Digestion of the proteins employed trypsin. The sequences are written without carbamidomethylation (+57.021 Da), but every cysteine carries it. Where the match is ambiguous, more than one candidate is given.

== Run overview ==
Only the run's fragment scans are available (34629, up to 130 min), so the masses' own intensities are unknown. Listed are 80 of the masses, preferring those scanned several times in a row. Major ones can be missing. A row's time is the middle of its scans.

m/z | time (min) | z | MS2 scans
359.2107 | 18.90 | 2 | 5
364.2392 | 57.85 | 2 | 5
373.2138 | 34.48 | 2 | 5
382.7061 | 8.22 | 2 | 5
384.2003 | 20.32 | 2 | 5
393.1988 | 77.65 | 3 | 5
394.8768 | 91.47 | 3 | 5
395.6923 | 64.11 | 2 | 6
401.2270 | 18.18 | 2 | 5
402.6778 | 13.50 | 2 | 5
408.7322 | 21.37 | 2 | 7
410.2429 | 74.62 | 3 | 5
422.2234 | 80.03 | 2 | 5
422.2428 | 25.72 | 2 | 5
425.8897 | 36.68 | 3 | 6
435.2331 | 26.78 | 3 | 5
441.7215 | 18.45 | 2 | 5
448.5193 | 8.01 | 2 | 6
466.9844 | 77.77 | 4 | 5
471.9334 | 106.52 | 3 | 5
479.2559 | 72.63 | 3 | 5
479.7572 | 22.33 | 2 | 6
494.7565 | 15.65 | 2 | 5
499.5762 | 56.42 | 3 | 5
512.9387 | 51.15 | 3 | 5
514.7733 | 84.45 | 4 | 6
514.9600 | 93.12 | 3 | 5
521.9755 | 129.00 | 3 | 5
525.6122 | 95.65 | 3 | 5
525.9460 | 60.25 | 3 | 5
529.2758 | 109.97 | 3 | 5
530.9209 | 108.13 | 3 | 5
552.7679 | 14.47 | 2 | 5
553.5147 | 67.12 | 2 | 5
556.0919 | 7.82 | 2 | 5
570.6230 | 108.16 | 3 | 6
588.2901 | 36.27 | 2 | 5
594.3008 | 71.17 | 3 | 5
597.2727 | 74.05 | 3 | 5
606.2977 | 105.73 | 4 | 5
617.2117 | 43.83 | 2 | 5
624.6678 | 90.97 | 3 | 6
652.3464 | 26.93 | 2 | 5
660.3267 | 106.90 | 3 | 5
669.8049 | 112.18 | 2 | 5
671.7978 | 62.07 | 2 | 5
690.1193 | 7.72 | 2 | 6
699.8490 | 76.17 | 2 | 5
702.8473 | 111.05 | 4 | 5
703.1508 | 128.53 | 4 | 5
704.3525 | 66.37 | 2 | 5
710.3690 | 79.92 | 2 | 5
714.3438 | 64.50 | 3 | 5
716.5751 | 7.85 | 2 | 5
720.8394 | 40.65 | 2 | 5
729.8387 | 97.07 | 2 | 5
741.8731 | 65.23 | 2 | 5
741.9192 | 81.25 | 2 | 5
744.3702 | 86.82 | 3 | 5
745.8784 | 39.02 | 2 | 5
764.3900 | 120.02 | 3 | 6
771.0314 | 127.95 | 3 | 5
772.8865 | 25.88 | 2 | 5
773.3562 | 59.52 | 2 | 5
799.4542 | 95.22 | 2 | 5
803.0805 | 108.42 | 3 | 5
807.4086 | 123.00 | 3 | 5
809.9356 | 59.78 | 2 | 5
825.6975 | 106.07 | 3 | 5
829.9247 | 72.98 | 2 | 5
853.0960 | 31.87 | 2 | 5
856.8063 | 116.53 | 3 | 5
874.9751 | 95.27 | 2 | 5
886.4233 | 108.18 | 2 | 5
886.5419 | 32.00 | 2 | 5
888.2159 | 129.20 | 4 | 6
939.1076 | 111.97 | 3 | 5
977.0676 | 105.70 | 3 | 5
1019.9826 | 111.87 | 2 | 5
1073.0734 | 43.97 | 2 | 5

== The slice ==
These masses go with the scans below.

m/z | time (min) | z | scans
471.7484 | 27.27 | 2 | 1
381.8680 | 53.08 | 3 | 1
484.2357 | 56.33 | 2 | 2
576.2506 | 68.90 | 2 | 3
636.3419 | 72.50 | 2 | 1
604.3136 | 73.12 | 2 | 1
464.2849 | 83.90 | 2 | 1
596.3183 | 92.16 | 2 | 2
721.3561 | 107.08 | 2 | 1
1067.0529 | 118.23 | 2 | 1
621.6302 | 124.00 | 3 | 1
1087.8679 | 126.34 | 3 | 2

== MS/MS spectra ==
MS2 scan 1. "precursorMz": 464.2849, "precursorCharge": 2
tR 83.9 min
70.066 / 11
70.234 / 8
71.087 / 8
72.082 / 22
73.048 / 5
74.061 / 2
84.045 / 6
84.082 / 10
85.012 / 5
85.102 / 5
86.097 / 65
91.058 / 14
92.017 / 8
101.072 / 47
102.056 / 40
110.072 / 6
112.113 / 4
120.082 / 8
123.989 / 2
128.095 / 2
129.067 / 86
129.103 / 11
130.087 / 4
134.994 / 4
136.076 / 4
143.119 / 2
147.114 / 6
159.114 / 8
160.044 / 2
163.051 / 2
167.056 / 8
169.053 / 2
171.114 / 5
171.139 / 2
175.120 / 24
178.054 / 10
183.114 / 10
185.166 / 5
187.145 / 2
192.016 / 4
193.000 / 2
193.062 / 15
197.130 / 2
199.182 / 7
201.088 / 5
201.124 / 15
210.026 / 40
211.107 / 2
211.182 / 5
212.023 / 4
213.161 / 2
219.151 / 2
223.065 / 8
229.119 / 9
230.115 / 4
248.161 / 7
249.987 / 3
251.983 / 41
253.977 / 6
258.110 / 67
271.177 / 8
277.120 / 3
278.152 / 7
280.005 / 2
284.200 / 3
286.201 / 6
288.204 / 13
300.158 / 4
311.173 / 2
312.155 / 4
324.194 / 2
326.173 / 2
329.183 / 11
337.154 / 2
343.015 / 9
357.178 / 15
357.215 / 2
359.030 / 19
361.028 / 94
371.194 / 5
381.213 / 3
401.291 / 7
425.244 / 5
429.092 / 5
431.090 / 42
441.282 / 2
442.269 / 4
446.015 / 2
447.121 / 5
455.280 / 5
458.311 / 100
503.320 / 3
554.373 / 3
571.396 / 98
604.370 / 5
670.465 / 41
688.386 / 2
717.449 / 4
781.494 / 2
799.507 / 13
Rank 1: GAEVLGILR (99%)
Assignments:
- Imm-V, 72.082
- Imm-E-H2O, 84.045
- Imm-L/I, 86.097
- a2, 101.072
- Imm-E, 102.056
- b2, 129.067
- int(LG-CO), 143.119
- int(LG), 171.114
- y1, 175.120
- int(VL-CO), 185.166
- int(AE), 201.088
- int(EV-CO), 201.124
- int(EV-H2O), 211.107
- int(VL), 213.161
- int(EV), 229.119
- a3, 230.115
- b3, 258.110
- y2-NH3, 271.177
- int(LGI), 284.200
- y5 2+, 286.201
- y2, 288.204
- int(AEV), 300.158
- a4, 329.183
- b4, 357.178
- y3, 401.291
- y4-NH3, 441.282
- prec-H2O 2+, 455.280
- y4, 458.311
- y5-NH3, 554.373
- y5, 571.396
- y6, 670.465
- y7-H2O, 781.494
- y7, 799.507

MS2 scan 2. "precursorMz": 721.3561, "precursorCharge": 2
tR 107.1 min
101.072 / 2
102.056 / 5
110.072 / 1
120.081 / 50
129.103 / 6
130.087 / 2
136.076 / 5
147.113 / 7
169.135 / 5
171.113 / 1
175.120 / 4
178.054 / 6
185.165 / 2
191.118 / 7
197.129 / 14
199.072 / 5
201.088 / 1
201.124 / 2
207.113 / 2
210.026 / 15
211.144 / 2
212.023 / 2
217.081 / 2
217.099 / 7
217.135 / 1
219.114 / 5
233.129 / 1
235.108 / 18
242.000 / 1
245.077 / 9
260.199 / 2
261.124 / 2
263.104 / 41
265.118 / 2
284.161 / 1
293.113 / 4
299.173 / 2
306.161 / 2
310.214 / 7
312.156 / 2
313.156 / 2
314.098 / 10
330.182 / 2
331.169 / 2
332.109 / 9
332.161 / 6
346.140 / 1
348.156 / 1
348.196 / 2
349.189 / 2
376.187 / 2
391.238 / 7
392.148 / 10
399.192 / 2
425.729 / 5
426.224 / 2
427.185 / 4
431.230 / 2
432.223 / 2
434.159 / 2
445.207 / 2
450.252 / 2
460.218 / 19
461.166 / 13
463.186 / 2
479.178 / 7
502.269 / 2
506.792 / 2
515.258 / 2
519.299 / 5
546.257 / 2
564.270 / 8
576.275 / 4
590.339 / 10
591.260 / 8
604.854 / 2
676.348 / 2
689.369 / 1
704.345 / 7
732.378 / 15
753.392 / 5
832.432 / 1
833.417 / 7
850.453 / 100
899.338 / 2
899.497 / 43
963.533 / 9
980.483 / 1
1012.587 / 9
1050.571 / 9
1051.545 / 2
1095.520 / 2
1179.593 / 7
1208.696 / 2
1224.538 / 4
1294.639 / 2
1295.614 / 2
Rank 1: FDESLPYAQMLK (99%)
Assignments:
- Imm-Q, 101.072
- Imm-E, 102.056
- Imm-F, 120.081
- y1-H2O, 129.103
- y1-NH3, 130.087
- Imm-Y, 136.076
- y1, 147.113
- int(ES-H2O), 199.072
- int(SL), 201.124
- int(LP), 211.144
- int(ES), 217.081
- int(PY-CO), 233.129
- a2, 235.108
- int(DE), 245.077
- y2, 260.199
- int(PY), 261.124
- b2, 263.104
- int(DES-H2O), 314.098
- int(DES), 332.109
- y3, 391.238
- b3, 392.148
- y7 2+, 425.729
- int(PYAQ), 460.218
- b4-H2O, 461.166
- b4, 479.178
- y4-NH3, 502.269
- y4, 519.299
- y5, 590.339
- int(PYAQM), 591.260
- int(PYAQML), 704.345
- y6, 753.392
- y7-NH3, 833.417
- y7, 850.453
- y8, 963.533
- y9, 1050.571
- y11, 1294.639
- b11, 1295.614
Probably mixed in: FSPVLPLIGGGETR [z=2] - y1 175.120, b3 332.161, b4 431.230, y6 576.275, y9 899.497, y10 1012.587

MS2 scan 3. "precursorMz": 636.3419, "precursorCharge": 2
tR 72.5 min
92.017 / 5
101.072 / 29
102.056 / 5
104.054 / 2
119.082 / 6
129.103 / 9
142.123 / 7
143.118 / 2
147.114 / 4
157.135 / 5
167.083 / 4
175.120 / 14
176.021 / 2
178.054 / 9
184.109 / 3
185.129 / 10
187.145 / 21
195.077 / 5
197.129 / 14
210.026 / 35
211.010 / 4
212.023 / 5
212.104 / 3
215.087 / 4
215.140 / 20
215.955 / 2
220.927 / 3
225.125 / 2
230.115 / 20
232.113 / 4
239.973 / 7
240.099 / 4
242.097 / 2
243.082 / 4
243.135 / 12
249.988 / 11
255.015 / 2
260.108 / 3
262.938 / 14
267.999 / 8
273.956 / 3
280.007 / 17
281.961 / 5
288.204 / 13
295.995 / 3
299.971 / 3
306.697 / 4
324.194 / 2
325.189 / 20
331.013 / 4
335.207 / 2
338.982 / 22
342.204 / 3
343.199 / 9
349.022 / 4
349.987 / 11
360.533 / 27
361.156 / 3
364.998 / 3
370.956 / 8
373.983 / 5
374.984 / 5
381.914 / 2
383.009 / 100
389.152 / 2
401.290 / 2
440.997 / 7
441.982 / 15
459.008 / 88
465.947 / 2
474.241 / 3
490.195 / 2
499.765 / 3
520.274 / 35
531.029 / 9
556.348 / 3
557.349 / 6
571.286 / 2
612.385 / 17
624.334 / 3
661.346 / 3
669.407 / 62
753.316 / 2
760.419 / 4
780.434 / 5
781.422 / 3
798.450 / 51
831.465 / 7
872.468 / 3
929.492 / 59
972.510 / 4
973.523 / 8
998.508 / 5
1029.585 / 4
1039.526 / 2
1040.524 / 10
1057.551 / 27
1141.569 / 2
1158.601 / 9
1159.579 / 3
Rank 1: ITQMEGPNILR (99%)
Assignments:
- Imm-Q, 101.072
- Imm-E, 102.056
- Imm-M, 104.054
- y1, 175.120
- a2, 187.145
- b2-H2O, 197.129
- b2, 215.140
- y2, 288.204
- y5 2+, 306.697
- b3-H2O, 325.189
- y6 2+, 335.207
- b3, 343.199
- int(TQM), 361.156
- int(QME), 389.152
- y3, 401.290
- b4, 474.241
- y9-H2O 2+, 520.274
- y10-NH3 2+, 571.286
- y5, 612.385
- y6, 669.407
- y7-H2O, 780.434
- y7-NH3, 781.422
- y7, 798.450
- y8, 929.492
- y9-NH3, 1040.524
- y9, 1057.551
- y10-NH3, 1141.569
- y10, 1158.601

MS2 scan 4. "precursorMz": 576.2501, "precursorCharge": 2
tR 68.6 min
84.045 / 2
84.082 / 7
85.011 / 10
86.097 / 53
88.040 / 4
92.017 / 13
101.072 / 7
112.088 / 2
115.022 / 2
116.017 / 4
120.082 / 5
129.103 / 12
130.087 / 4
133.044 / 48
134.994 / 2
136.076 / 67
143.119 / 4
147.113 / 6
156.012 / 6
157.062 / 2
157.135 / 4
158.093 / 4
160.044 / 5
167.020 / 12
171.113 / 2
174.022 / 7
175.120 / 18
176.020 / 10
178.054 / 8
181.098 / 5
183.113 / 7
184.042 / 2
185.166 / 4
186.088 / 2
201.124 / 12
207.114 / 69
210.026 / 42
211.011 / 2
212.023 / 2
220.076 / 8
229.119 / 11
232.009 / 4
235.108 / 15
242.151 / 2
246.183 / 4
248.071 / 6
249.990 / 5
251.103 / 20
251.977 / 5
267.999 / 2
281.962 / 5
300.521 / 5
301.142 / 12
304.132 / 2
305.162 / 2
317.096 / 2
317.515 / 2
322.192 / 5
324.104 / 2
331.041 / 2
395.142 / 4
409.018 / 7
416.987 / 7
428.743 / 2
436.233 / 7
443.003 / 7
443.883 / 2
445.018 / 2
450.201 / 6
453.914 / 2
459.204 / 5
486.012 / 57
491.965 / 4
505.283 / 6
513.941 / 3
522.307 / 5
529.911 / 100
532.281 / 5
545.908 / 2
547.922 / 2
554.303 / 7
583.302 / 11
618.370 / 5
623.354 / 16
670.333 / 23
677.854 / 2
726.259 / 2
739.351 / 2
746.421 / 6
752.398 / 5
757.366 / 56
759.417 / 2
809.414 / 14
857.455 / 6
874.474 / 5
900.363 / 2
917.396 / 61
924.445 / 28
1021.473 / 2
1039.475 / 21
Rank 1: AYCSSFNFR (99%)
Assignments:
- Imm-R-NH3, 112.088
- Imm-F, 120.082
- Imm-C(cam), 133.044
- Imm-Y, 136.076
- y1-NH3, 158.093
- y1, 175.120
- a2, 207.114
- b2, 235.108
- y2-NH3, 305.162
- y2, 322.192
- b3, 395.142
- y3, 436.233
- y7-H2O 2+, 450.201
- y7 2+, 459.204
- y4, 583.302
- y5, 670.333
- y6-H2O, 739.351
- y6, 757.366
- y7-NH3, 900.363
- y7, 917.396
Probably mixed in: LDDGETFTVR [z=2] - b2 229.119, y4 522.307, y5 623.354, y6 752.398, y7 809.414, y8 924.445, y9 1039.475

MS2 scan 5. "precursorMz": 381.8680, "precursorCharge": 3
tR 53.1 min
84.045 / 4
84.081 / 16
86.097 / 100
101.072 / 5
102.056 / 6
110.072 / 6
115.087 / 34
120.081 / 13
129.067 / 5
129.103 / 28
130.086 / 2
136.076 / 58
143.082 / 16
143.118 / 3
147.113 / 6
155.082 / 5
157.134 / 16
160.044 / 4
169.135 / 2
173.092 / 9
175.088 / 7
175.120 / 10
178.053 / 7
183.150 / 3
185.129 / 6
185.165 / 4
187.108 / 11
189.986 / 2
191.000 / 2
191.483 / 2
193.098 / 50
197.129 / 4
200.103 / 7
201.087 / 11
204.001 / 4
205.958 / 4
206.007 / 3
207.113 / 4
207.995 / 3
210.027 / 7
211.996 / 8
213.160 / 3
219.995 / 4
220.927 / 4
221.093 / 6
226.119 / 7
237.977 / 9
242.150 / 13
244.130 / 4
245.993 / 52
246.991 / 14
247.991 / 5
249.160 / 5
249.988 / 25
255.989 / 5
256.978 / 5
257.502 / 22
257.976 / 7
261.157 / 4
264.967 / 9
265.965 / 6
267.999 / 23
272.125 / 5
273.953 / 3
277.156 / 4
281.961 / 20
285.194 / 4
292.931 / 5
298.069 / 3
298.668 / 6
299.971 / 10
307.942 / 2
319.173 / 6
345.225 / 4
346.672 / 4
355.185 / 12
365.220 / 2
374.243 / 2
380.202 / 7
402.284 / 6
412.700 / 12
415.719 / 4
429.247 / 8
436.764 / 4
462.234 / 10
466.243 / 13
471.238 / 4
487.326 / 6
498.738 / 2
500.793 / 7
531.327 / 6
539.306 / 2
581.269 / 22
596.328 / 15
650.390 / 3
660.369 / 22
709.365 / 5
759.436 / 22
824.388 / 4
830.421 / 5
Rank 1: LAEAYGGHGIR (99%)
Assignments:
- Imm-E-H2O, 84.045
- Imm-L/I, 86.097
- Imm-E, 102.056
- Imm-H, 110.072
- Imm-Y, 136.076
- a2, 157.134
- y1, 175.120
- b2, 185.129
- int(AEA), 272.125
- y6 2+, 298.668
- y3, 345.225
- y7 2+, 380.202
- y8 2+, 415.719
- y9-H2O 2+, 471.238
- y5, 539.306
- y6, 596.328
- y8, 830.421
Probably mixed in: AAGAIVEEVRK [z=3] - b2 143.082, y1 147.113, b3 200.103, y3 402.284, y4 531.327, y5 660.369, y6 759.436

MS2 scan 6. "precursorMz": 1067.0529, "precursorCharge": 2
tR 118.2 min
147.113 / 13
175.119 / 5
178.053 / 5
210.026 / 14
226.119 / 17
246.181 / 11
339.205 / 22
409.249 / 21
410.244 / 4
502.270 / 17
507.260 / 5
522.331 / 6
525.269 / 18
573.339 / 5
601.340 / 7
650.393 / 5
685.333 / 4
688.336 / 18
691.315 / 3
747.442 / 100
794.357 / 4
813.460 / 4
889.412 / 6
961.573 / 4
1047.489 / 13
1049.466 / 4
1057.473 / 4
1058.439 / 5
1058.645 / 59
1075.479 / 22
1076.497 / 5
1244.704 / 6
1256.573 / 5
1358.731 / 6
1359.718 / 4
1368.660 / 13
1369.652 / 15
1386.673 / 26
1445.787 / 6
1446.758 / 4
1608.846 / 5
Rank 1: (pyro)-QGIKDYSNWPTIPQLYVK (99%)
Assignments:
- y1, 147.113
- int(PQ), 226.119
- y2, 246.181
- int(IPQ), 339.205
- y3, 409.249
- b4, 410.244
- int(PQLY), 502.270
- b5-H2O, 507.260
- y4, 522.331
- b5, 525.269
- int(PQLYV), 601.340
- y5, 650.393
- b12-NH3 2+, 685.333
- b6, 688.336
- y6, 747.442
- b8, 889.412
- y8, 961.573
- a9, 1047.489
- b9-H2O, 1057.473
- b9-NH3, 1058.439
- y9, 1058.645
- b9, 1075.479
- y10, 1244.704
- b11-NH3, 1256.573
- y11, 1358.731
- b12-H2O, 1368.660
- b12-NH3, 1369.652
- b12, 1386.673
- y12, 1445.787
- y13, 1608.846

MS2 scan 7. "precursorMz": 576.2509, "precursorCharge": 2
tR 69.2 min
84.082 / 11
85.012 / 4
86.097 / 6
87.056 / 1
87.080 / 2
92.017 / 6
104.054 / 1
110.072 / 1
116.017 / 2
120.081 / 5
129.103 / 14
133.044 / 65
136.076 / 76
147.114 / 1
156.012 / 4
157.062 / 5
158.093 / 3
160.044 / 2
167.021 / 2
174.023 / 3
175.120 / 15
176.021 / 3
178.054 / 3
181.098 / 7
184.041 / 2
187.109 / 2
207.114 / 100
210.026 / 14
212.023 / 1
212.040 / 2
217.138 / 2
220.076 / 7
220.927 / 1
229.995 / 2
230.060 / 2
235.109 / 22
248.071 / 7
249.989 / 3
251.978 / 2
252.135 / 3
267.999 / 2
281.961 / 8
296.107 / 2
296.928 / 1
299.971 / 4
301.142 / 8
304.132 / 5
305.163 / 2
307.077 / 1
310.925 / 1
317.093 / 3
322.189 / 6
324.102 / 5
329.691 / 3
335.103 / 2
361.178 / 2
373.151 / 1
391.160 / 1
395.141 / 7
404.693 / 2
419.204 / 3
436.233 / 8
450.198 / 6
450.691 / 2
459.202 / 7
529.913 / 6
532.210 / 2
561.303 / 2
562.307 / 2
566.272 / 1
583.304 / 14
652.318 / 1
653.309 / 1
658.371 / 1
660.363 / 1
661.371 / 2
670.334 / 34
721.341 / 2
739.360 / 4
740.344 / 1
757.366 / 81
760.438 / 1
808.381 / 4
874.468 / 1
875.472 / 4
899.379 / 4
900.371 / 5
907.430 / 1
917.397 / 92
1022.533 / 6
Same precursor as scan 4. Shared peaks include that scan's y1, y2, y3, y4, y5, y6, y7 and y7 2+.
Rank 1: AYCSSFNFR (99%)
Assignments:
- Imm-N, 87.056
- Imm-F, 120.081
- Imm-C(cam), 133.044
- Imm-Y, 136.076
- y1-NH3, 158.093
- y1, 175.120
- a2, 207.114
- int(CS-CO), 220.076
- int(CS-H2O), 230.060
- b2, 235.109
- int(CS), 248.071
- int(YC-CO), 296.107
- y2-NH3, 305.163
- int(CSS-H2O), 317.093
- y2, 322.189
- int(YC), 324.102
- int(CSS), 335.103
- b3, 395.141
- y3-NH3, 419.204
- y3, 436.233
- y7-H2O 2+, 450.198
- y7-NH3 2+, 450.691
- y7 2+, 459.202
- y4-NH3, 566.272
- y4, 583.304
- y5-H2O, 652.318
- y5-NH3, 653.309
- y5, 670.334
- y6-H2O, 739.360
- y6-NH3, 740.344
- y6, 757.366
- y7-H2O, 899.379
- y7-NH3, 900.371
- y7, 917.397

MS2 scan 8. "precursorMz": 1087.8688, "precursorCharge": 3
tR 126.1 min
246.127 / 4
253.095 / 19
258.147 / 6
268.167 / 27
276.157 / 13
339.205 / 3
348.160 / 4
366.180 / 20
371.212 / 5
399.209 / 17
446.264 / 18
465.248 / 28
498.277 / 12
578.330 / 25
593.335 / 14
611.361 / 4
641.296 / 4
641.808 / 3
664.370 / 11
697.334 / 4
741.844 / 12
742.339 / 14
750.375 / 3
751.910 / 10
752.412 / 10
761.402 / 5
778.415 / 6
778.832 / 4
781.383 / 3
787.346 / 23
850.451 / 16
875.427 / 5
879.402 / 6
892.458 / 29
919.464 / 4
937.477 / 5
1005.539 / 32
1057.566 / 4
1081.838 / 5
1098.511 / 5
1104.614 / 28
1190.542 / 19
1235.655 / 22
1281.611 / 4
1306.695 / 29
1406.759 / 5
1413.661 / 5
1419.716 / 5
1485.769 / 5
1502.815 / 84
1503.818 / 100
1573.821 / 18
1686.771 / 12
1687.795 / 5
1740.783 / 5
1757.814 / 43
Rank 1: DHIVISNASCTTNCLAPVAMVLNNAFGIEK with an M+2 precursor (99%)
Assignments:
- b2, 253.095
- y2-H2O, 258.147
- int(APV), 268.167
- y2, 276.157
- int(APVA), 339.205
- b3, 366.180
- int(PVAM), 399.209
- y4, 446.264
- b4, 465.248
- int(PVAMV), 498.277
- b5, 578.330
- y5, 593.335
- int(PVAMVL), 611.361
- b12-H2O 2+, 641.296
- y6, 664.370
- y14 2+, 751.910
- y14 2+ isotope, 752.412
- b7-H2O, 761.402
- y7, 778.415
- b14-NH3 2+, 778.832
- b14 2+, 787.346
- b8, 850.451
- y8-NH3, 875.427
- b16 2+, 879.402
- y8, 892.458
- b9-H2O, 919.464
- b9, 937.477
- y9, 1005.539
- y10, 1104.614
- y11, 1235.655
- b12-H2O, 1281.611
- y12, 1306.695
- b13, 1413.661
- y14, 1502.815
- y14 isotope, 1503.818
- b15, 1686.771
- b16-NH3, 1740.783
- b16, 1757.814

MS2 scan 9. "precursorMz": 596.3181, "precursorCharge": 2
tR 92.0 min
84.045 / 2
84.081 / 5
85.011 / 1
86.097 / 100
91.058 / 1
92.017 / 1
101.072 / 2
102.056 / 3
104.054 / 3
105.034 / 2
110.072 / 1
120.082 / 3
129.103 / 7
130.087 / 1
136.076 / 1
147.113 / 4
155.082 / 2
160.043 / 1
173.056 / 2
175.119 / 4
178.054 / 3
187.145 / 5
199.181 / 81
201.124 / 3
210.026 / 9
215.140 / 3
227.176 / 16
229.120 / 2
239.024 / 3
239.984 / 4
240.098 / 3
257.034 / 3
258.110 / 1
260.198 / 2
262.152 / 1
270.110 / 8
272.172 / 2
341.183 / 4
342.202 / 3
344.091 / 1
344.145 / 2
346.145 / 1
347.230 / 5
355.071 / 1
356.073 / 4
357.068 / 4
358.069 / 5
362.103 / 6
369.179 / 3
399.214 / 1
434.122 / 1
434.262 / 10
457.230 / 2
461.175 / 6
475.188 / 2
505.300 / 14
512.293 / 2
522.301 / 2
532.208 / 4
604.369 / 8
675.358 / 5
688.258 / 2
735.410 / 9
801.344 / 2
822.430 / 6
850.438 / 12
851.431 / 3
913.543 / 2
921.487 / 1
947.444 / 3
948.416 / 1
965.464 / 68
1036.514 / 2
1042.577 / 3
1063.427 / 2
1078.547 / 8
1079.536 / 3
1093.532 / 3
Rank 1: LIDDMVASSLK (99%)
Assignments:
- Imm-K-NH3, 84.081
- Imm-L/I, 86.097
- Imm-M, 104.054
- y1-H2O, 129.103
- y1-NH3, 130.087
- y1, 147.113
- a2, 199.181
- int(SL), 201.124
- b2, 227.176
- int(ID), 229.120
- y2, 260.198
- b3, 342.202
- int(IDD), 344.145
- int(DMV), 346.145
- y3, 347.230
- int(DDM), 362.103
- y4, 434.262
- b4, 457.230
- int(DDMV), 461.175
- int(IDDM), 475.188
- y5, 505.300
- y6, 604.369
- y7, 735.410
- y8, 850.438
- y9-H2O, 947.444
- y9, 965.464
- y10, 1078.547

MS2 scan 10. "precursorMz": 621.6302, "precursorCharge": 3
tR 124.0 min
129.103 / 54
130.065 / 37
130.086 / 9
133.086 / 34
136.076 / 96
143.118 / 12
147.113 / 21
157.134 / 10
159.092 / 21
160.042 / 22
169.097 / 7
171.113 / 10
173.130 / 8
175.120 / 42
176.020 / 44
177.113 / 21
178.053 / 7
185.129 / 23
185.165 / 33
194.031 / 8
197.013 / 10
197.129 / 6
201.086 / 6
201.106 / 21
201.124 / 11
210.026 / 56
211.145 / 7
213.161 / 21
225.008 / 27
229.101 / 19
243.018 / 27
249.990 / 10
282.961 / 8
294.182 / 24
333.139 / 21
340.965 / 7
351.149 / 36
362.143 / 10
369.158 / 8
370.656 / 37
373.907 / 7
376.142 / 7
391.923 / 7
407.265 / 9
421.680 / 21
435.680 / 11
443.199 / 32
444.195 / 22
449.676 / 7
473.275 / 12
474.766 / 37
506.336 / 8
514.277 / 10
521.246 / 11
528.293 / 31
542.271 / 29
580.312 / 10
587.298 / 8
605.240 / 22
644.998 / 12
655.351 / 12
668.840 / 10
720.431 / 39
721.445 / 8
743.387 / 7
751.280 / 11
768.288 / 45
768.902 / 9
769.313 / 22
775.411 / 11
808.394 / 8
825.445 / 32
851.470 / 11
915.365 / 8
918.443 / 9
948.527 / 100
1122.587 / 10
Rank 1: CSKDNYFPMVDVLFK (99%)
Assignments:
- y1-H2O, 129.103
- y1-NH3, 130.086
- Imm-Y, 136.076
- y1, 147.113
- y2, 294.182
- b6-NH3 2+, 376.142
- y3, 407.265
- int(PMVD), 443.199
- b7-NH3 2+, 449.676
- y8 2+, 474.766
- y4, 506.336
- b5, 605.240
- int(PMVDVL), 655.351
- y6, 720.431
- b6-NH3, 751.280
- b6, 768.288
- y7, 851.470
- b7, 915.365
- y8, 948.527

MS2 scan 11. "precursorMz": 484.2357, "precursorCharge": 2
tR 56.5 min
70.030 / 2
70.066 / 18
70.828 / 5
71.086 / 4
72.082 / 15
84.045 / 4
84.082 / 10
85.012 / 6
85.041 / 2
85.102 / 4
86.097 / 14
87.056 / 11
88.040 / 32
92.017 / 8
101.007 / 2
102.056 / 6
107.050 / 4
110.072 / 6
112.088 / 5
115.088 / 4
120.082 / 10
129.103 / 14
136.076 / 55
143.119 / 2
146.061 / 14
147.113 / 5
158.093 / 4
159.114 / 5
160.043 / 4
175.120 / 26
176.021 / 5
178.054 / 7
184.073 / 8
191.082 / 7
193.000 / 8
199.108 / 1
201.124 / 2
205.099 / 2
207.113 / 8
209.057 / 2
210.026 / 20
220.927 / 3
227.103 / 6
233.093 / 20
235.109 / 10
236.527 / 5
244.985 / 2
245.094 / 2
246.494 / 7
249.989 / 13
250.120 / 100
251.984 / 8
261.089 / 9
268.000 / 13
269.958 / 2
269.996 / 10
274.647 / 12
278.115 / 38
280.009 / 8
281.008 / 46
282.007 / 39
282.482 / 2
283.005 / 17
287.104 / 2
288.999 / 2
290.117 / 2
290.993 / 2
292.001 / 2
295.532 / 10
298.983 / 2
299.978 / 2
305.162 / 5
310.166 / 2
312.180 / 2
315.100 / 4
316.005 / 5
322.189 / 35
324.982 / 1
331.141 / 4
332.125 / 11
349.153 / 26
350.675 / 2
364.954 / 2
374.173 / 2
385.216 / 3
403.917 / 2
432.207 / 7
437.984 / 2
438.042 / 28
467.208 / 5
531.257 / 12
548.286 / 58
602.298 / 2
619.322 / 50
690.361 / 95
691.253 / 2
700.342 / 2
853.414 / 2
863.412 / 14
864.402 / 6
Rank 1: NYAAPEFR (99%)
Assignments:
- Imm-P, 70.066
- Imm-E-H2O, 84.045
- a1, 87.056
- Imm-E, 102.056
- Imm-R-NH3, 112.088
- Imm-F, 120.082
- Imm-Y, 136.076
- y1-NH3, 158.093
- y1, 175.120
- int(PE-CO), 199.108
- int(YA-CO), 207.113
- int(PE), 227.103
- int(YA), 235.109
- a2, 250.120
- b2-NH3, 261.089
- y4 2+, 274.647
- b2, 278.115
- y2-NH3, 305.162
- y5 2+, 310.166
- y2, 322.189
- b3-H2O, 331.141
- b3-NH3, 332.125
- b3, 349.153
- int(PEF), 374.173
- y4-NH3, 531.257
- y4, 548.286
- y5-NH3, 602.298
- y5, 619.322
- y6, 690.361

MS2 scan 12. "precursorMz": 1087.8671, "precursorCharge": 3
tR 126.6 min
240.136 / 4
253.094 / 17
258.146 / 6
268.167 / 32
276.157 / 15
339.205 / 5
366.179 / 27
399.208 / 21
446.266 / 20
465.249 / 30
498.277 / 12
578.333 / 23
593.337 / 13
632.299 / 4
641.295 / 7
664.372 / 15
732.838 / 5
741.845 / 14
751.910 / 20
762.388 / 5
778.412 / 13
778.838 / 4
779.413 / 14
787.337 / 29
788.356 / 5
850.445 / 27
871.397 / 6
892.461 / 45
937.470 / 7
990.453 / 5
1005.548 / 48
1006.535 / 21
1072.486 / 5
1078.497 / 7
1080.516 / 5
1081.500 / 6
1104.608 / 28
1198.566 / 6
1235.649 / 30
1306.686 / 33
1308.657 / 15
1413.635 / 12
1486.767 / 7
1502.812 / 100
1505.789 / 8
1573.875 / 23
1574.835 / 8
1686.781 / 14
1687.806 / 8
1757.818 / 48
Rank 1: DHIVISNASCTTNCLAPVAMVLNNAFGIEK with an M+2 precursor (99%)
Assignments:
- b2, 253.094
- y2-H2O, 258.146
- int(APV), 268.167
- y2, 276.157
- int(APVA), 339.205
- b3, 366.179
- int(PVAM), 399.208
- y4, 446.266
- b4, 465.249
- int(PVAMV), 498.277
- b5, 578.333
- y5, 593.337
- b12-H2O 2+, 641.295
- y6, 664.372
- y14 2+, 751.910
- b7-NH3, 762.388
- y7, 778.412
- b14-NH3 2+, 778.838
- b7, 779.413
- b14 2+, 787.337
- b8, 850.445
- y8, 892.461
- b9, 937.470
- y9, 1005.548
- b20 2+, 1078.497
- y10, 1104.608
- b11, 1198.566
- y11, 1235.649
- y12, 1306.686
- b13, 1413.635
- y14, 1502.812
- y15, 1573.875
- b15, 1686.781
- b16, 1757.818

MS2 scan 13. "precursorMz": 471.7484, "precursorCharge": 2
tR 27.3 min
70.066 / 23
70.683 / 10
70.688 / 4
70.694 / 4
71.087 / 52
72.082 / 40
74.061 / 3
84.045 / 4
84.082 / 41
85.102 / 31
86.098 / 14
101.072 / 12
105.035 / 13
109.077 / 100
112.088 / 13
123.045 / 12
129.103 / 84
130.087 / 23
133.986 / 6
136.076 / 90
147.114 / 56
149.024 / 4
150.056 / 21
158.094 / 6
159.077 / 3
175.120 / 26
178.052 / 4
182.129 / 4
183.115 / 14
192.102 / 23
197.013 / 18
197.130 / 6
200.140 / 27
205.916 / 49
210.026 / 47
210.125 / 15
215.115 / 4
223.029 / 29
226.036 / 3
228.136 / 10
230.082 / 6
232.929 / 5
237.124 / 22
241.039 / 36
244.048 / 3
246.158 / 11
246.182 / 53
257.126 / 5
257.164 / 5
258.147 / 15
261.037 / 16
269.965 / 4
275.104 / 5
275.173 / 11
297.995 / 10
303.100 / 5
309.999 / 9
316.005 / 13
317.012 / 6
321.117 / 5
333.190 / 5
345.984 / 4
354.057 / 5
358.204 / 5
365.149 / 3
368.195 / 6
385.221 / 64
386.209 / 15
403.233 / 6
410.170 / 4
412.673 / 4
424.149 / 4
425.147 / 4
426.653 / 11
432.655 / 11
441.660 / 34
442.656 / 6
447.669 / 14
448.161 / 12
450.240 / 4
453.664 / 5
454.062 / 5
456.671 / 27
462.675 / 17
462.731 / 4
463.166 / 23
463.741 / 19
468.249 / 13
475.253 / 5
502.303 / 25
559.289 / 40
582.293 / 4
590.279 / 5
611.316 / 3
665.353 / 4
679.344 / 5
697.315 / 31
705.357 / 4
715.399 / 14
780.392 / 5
Rank 1: (pyro)-QIKDNDVK (99%)
Assignments:
- Imm-V, 72.082
- a1, 84.045
- Imm-K-NH3, 84.082
- Imm-L/I, 86.098
- Imm-Q, 101.072
- y1-H2O, 129.103
- y1-NH3, 130.087
- y1, 147.114
- a2, 197.130
- y2, 246.182
- b4-H2O, 450.240
- b4, 468.249
- y4, 475.253
- b5, 582.293
- y5, 590.279
- b6, 697.315

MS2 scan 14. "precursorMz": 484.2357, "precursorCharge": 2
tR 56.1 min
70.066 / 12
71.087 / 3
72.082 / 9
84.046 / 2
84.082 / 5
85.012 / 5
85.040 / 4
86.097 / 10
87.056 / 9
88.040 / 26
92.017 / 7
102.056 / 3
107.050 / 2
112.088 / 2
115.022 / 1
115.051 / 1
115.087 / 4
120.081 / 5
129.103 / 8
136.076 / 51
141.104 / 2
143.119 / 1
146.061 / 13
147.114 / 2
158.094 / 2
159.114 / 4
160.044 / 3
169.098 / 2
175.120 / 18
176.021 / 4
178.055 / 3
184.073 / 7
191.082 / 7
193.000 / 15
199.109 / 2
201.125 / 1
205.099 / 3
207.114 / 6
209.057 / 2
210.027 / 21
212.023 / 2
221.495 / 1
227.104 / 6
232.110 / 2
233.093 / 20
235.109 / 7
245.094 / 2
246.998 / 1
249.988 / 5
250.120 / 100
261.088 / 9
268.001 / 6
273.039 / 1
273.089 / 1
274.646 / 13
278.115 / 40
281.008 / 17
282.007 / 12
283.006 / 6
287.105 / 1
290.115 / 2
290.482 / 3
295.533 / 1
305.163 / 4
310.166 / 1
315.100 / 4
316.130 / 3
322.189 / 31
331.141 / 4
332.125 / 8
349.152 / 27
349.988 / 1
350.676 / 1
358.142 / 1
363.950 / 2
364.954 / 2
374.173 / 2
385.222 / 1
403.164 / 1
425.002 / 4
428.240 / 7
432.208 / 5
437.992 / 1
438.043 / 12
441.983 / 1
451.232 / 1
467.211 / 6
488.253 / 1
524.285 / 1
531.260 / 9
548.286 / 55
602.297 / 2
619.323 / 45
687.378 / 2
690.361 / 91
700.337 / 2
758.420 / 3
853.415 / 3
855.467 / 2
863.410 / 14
Same precursor as scan 11 and at about the same time. Recurring here: that scan's b3, y1, y2, y4, y4 2+, y5, y5 2+ and y6.
Rank 1: NYAAPEFR (99%)
Assignments:
- Imm-P, 70.066
- Imm-E-H2O, 84.046
- a1, 87.056
- Imm-E, 102.056
- Imm-R-NH3, 112.088
- Imm-F, 120.081
- Imm-Y, 136.076
- int(AP-CO), 141.104
- y1-NH3, 158.094
- int(AP), 169.098
- y1, 175.120
- int(PE-CO), 199.109
- int(YA-CO), 207.114
- int(PE), 227.104
- int(YA), 235.109
- a2, 250.120
- b2-NH3, 261.088
- y4 2+, 274.646
- b2, 278.115
- y2-NH3, 305.163
- y5 2+, 310.166
- y2, 322.189
- b3-H2O, 331.141
- b3-NH3, 332.125
- b3, 349.152
- int(PEF), 374.173
- b4-NH3, 403.164
- y3, 451.232
- y4-NH3, 531.260
- y4, 548.286
- y5-NH3, 602.297
- y5, 619.323
- y6, 690.361

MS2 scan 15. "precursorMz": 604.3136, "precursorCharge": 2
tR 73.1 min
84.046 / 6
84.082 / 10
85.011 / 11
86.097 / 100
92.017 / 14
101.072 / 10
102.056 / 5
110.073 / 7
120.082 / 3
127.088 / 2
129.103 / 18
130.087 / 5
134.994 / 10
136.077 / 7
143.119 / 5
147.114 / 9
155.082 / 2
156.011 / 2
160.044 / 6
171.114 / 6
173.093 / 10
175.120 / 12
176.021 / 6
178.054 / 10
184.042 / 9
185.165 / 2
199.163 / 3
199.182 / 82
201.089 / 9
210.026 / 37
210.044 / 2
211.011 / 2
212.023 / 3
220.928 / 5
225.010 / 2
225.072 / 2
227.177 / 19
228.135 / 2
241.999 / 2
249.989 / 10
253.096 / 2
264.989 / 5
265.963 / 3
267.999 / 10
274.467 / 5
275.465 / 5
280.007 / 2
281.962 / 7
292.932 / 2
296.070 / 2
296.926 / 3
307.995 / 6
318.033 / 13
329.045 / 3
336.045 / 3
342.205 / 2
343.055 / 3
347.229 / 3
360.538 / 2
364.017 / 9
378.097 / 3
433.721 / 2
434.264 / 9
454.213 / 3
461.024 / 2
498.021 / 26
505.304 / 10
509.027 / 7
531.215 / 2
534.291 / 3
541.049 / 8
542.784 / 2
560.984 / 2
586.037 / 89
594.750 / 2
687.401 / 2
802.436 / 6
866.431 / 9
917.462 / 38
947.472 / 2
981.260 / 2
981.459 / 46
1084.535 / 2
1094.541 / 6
Against scan 9, the neutral mass is about 15.99 Da heavier. Shared peaks include scan 9's b2, b3, y1, y3, y4 and y5. Shifted by that mass: that scan's y8 to 866.431, y9 to 981.459, y10 to 1094.541.
Rank 1: LIDDM(ox)VASSLK (99%)
Assignments:
- Imm-K-NH3, 84.082
- Imm-L/I, 86.097
- y1-H2O, 129.103
- y1-NH3, 130.087
- y1, 147.114
- a2, 199.182
- b2, 227.177
- b3, 342.205
- y3, 347.229
- int(DDM(ox)), 378.097
- y8 2+, 433.721
- y4, 434.264
- y5, 505.304
- y8-CH4SO, 802.436
- y8, 866.431
- y9-CH4SO, 917.462
- y9, 981.459
- y10, 1094.541

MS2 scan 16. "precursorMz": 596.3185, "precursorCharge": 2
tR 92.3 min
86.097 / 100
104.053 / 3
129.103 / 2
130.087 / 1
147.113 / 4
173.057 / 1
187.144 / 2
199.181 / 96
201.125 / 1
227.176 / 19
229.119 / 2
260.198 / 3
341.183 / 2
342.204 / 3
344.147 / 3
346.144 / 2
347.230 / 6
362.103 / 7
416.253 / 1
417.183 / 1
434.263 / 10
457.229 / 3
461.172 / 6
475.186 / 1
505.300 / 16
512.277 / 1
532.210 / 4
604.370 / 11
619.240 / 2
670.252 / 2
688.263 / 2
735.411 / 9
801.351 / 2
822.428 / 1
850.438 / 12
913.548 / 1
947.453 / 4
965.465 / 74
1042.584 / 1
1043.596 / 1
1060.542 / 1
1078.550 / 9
The same precursor as scan 9 and at about the same time. Shared peaks include scan 9's y3, y4, y5, y6, y7, y8, y9 and y10.
Rank 1: LIDDMVASSLK (99%)
Assignments:
- Imm-L/I, 86.097
- Imm-M, 104.053
- y1-H2O, 129.103
- y1-NH3, 130.087
- y1, 147.113
- a2, 199.181
- int(SL), 201.125
- b2, 227.176
- int(ID), 229.119
- y2, 260.198
- b3, 342.204
- int(IDD), 344.147
- int(DMV), 346.144
- y3, 347.230
- int(DDM), 362.103
- y4-H2O, 416.253
- int(DMVA), 417.183
- y4, 434.263
- b4, 457.229
- int(DDMV), 461.172
- int(IDDM), 475.186
- y5, 505.300
- y6, 604.370
- y7, 735.411
- y8, 850.438
- y9-H2O, 947.453
- y9, 965.465
- y10-H2O, 1060.542
- y10, 1078.550

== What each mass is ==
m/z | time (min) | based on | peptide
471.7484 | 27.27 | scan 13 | (pyro)-QIKDNDVK
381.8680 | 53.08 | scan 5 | LAEAYGGHGIR
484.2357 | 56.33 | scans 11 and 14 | NYAAPEFR
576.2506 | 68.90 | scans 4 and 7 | AYCSSFNFR
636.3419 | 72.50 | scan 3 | ITQMEGPNILR
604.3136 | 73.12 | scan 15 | LIDDM(ox)VASSLK
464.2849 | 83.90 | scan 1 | GAEVLGILR
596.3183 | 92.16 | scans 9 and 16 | LIDDMVASSLK
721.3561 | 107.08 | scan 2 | FDESLPYAQMLK
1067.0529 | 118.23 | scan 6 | (pyro)-QGIKDYSNWPTIPQLYVK
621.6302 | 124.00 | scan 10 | CSKDNYFPMVDVLFK
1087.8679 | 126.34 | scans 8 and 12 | DHIVISNASCTTNCLAPVAMVLNNAFGIEK with an M+2 precursor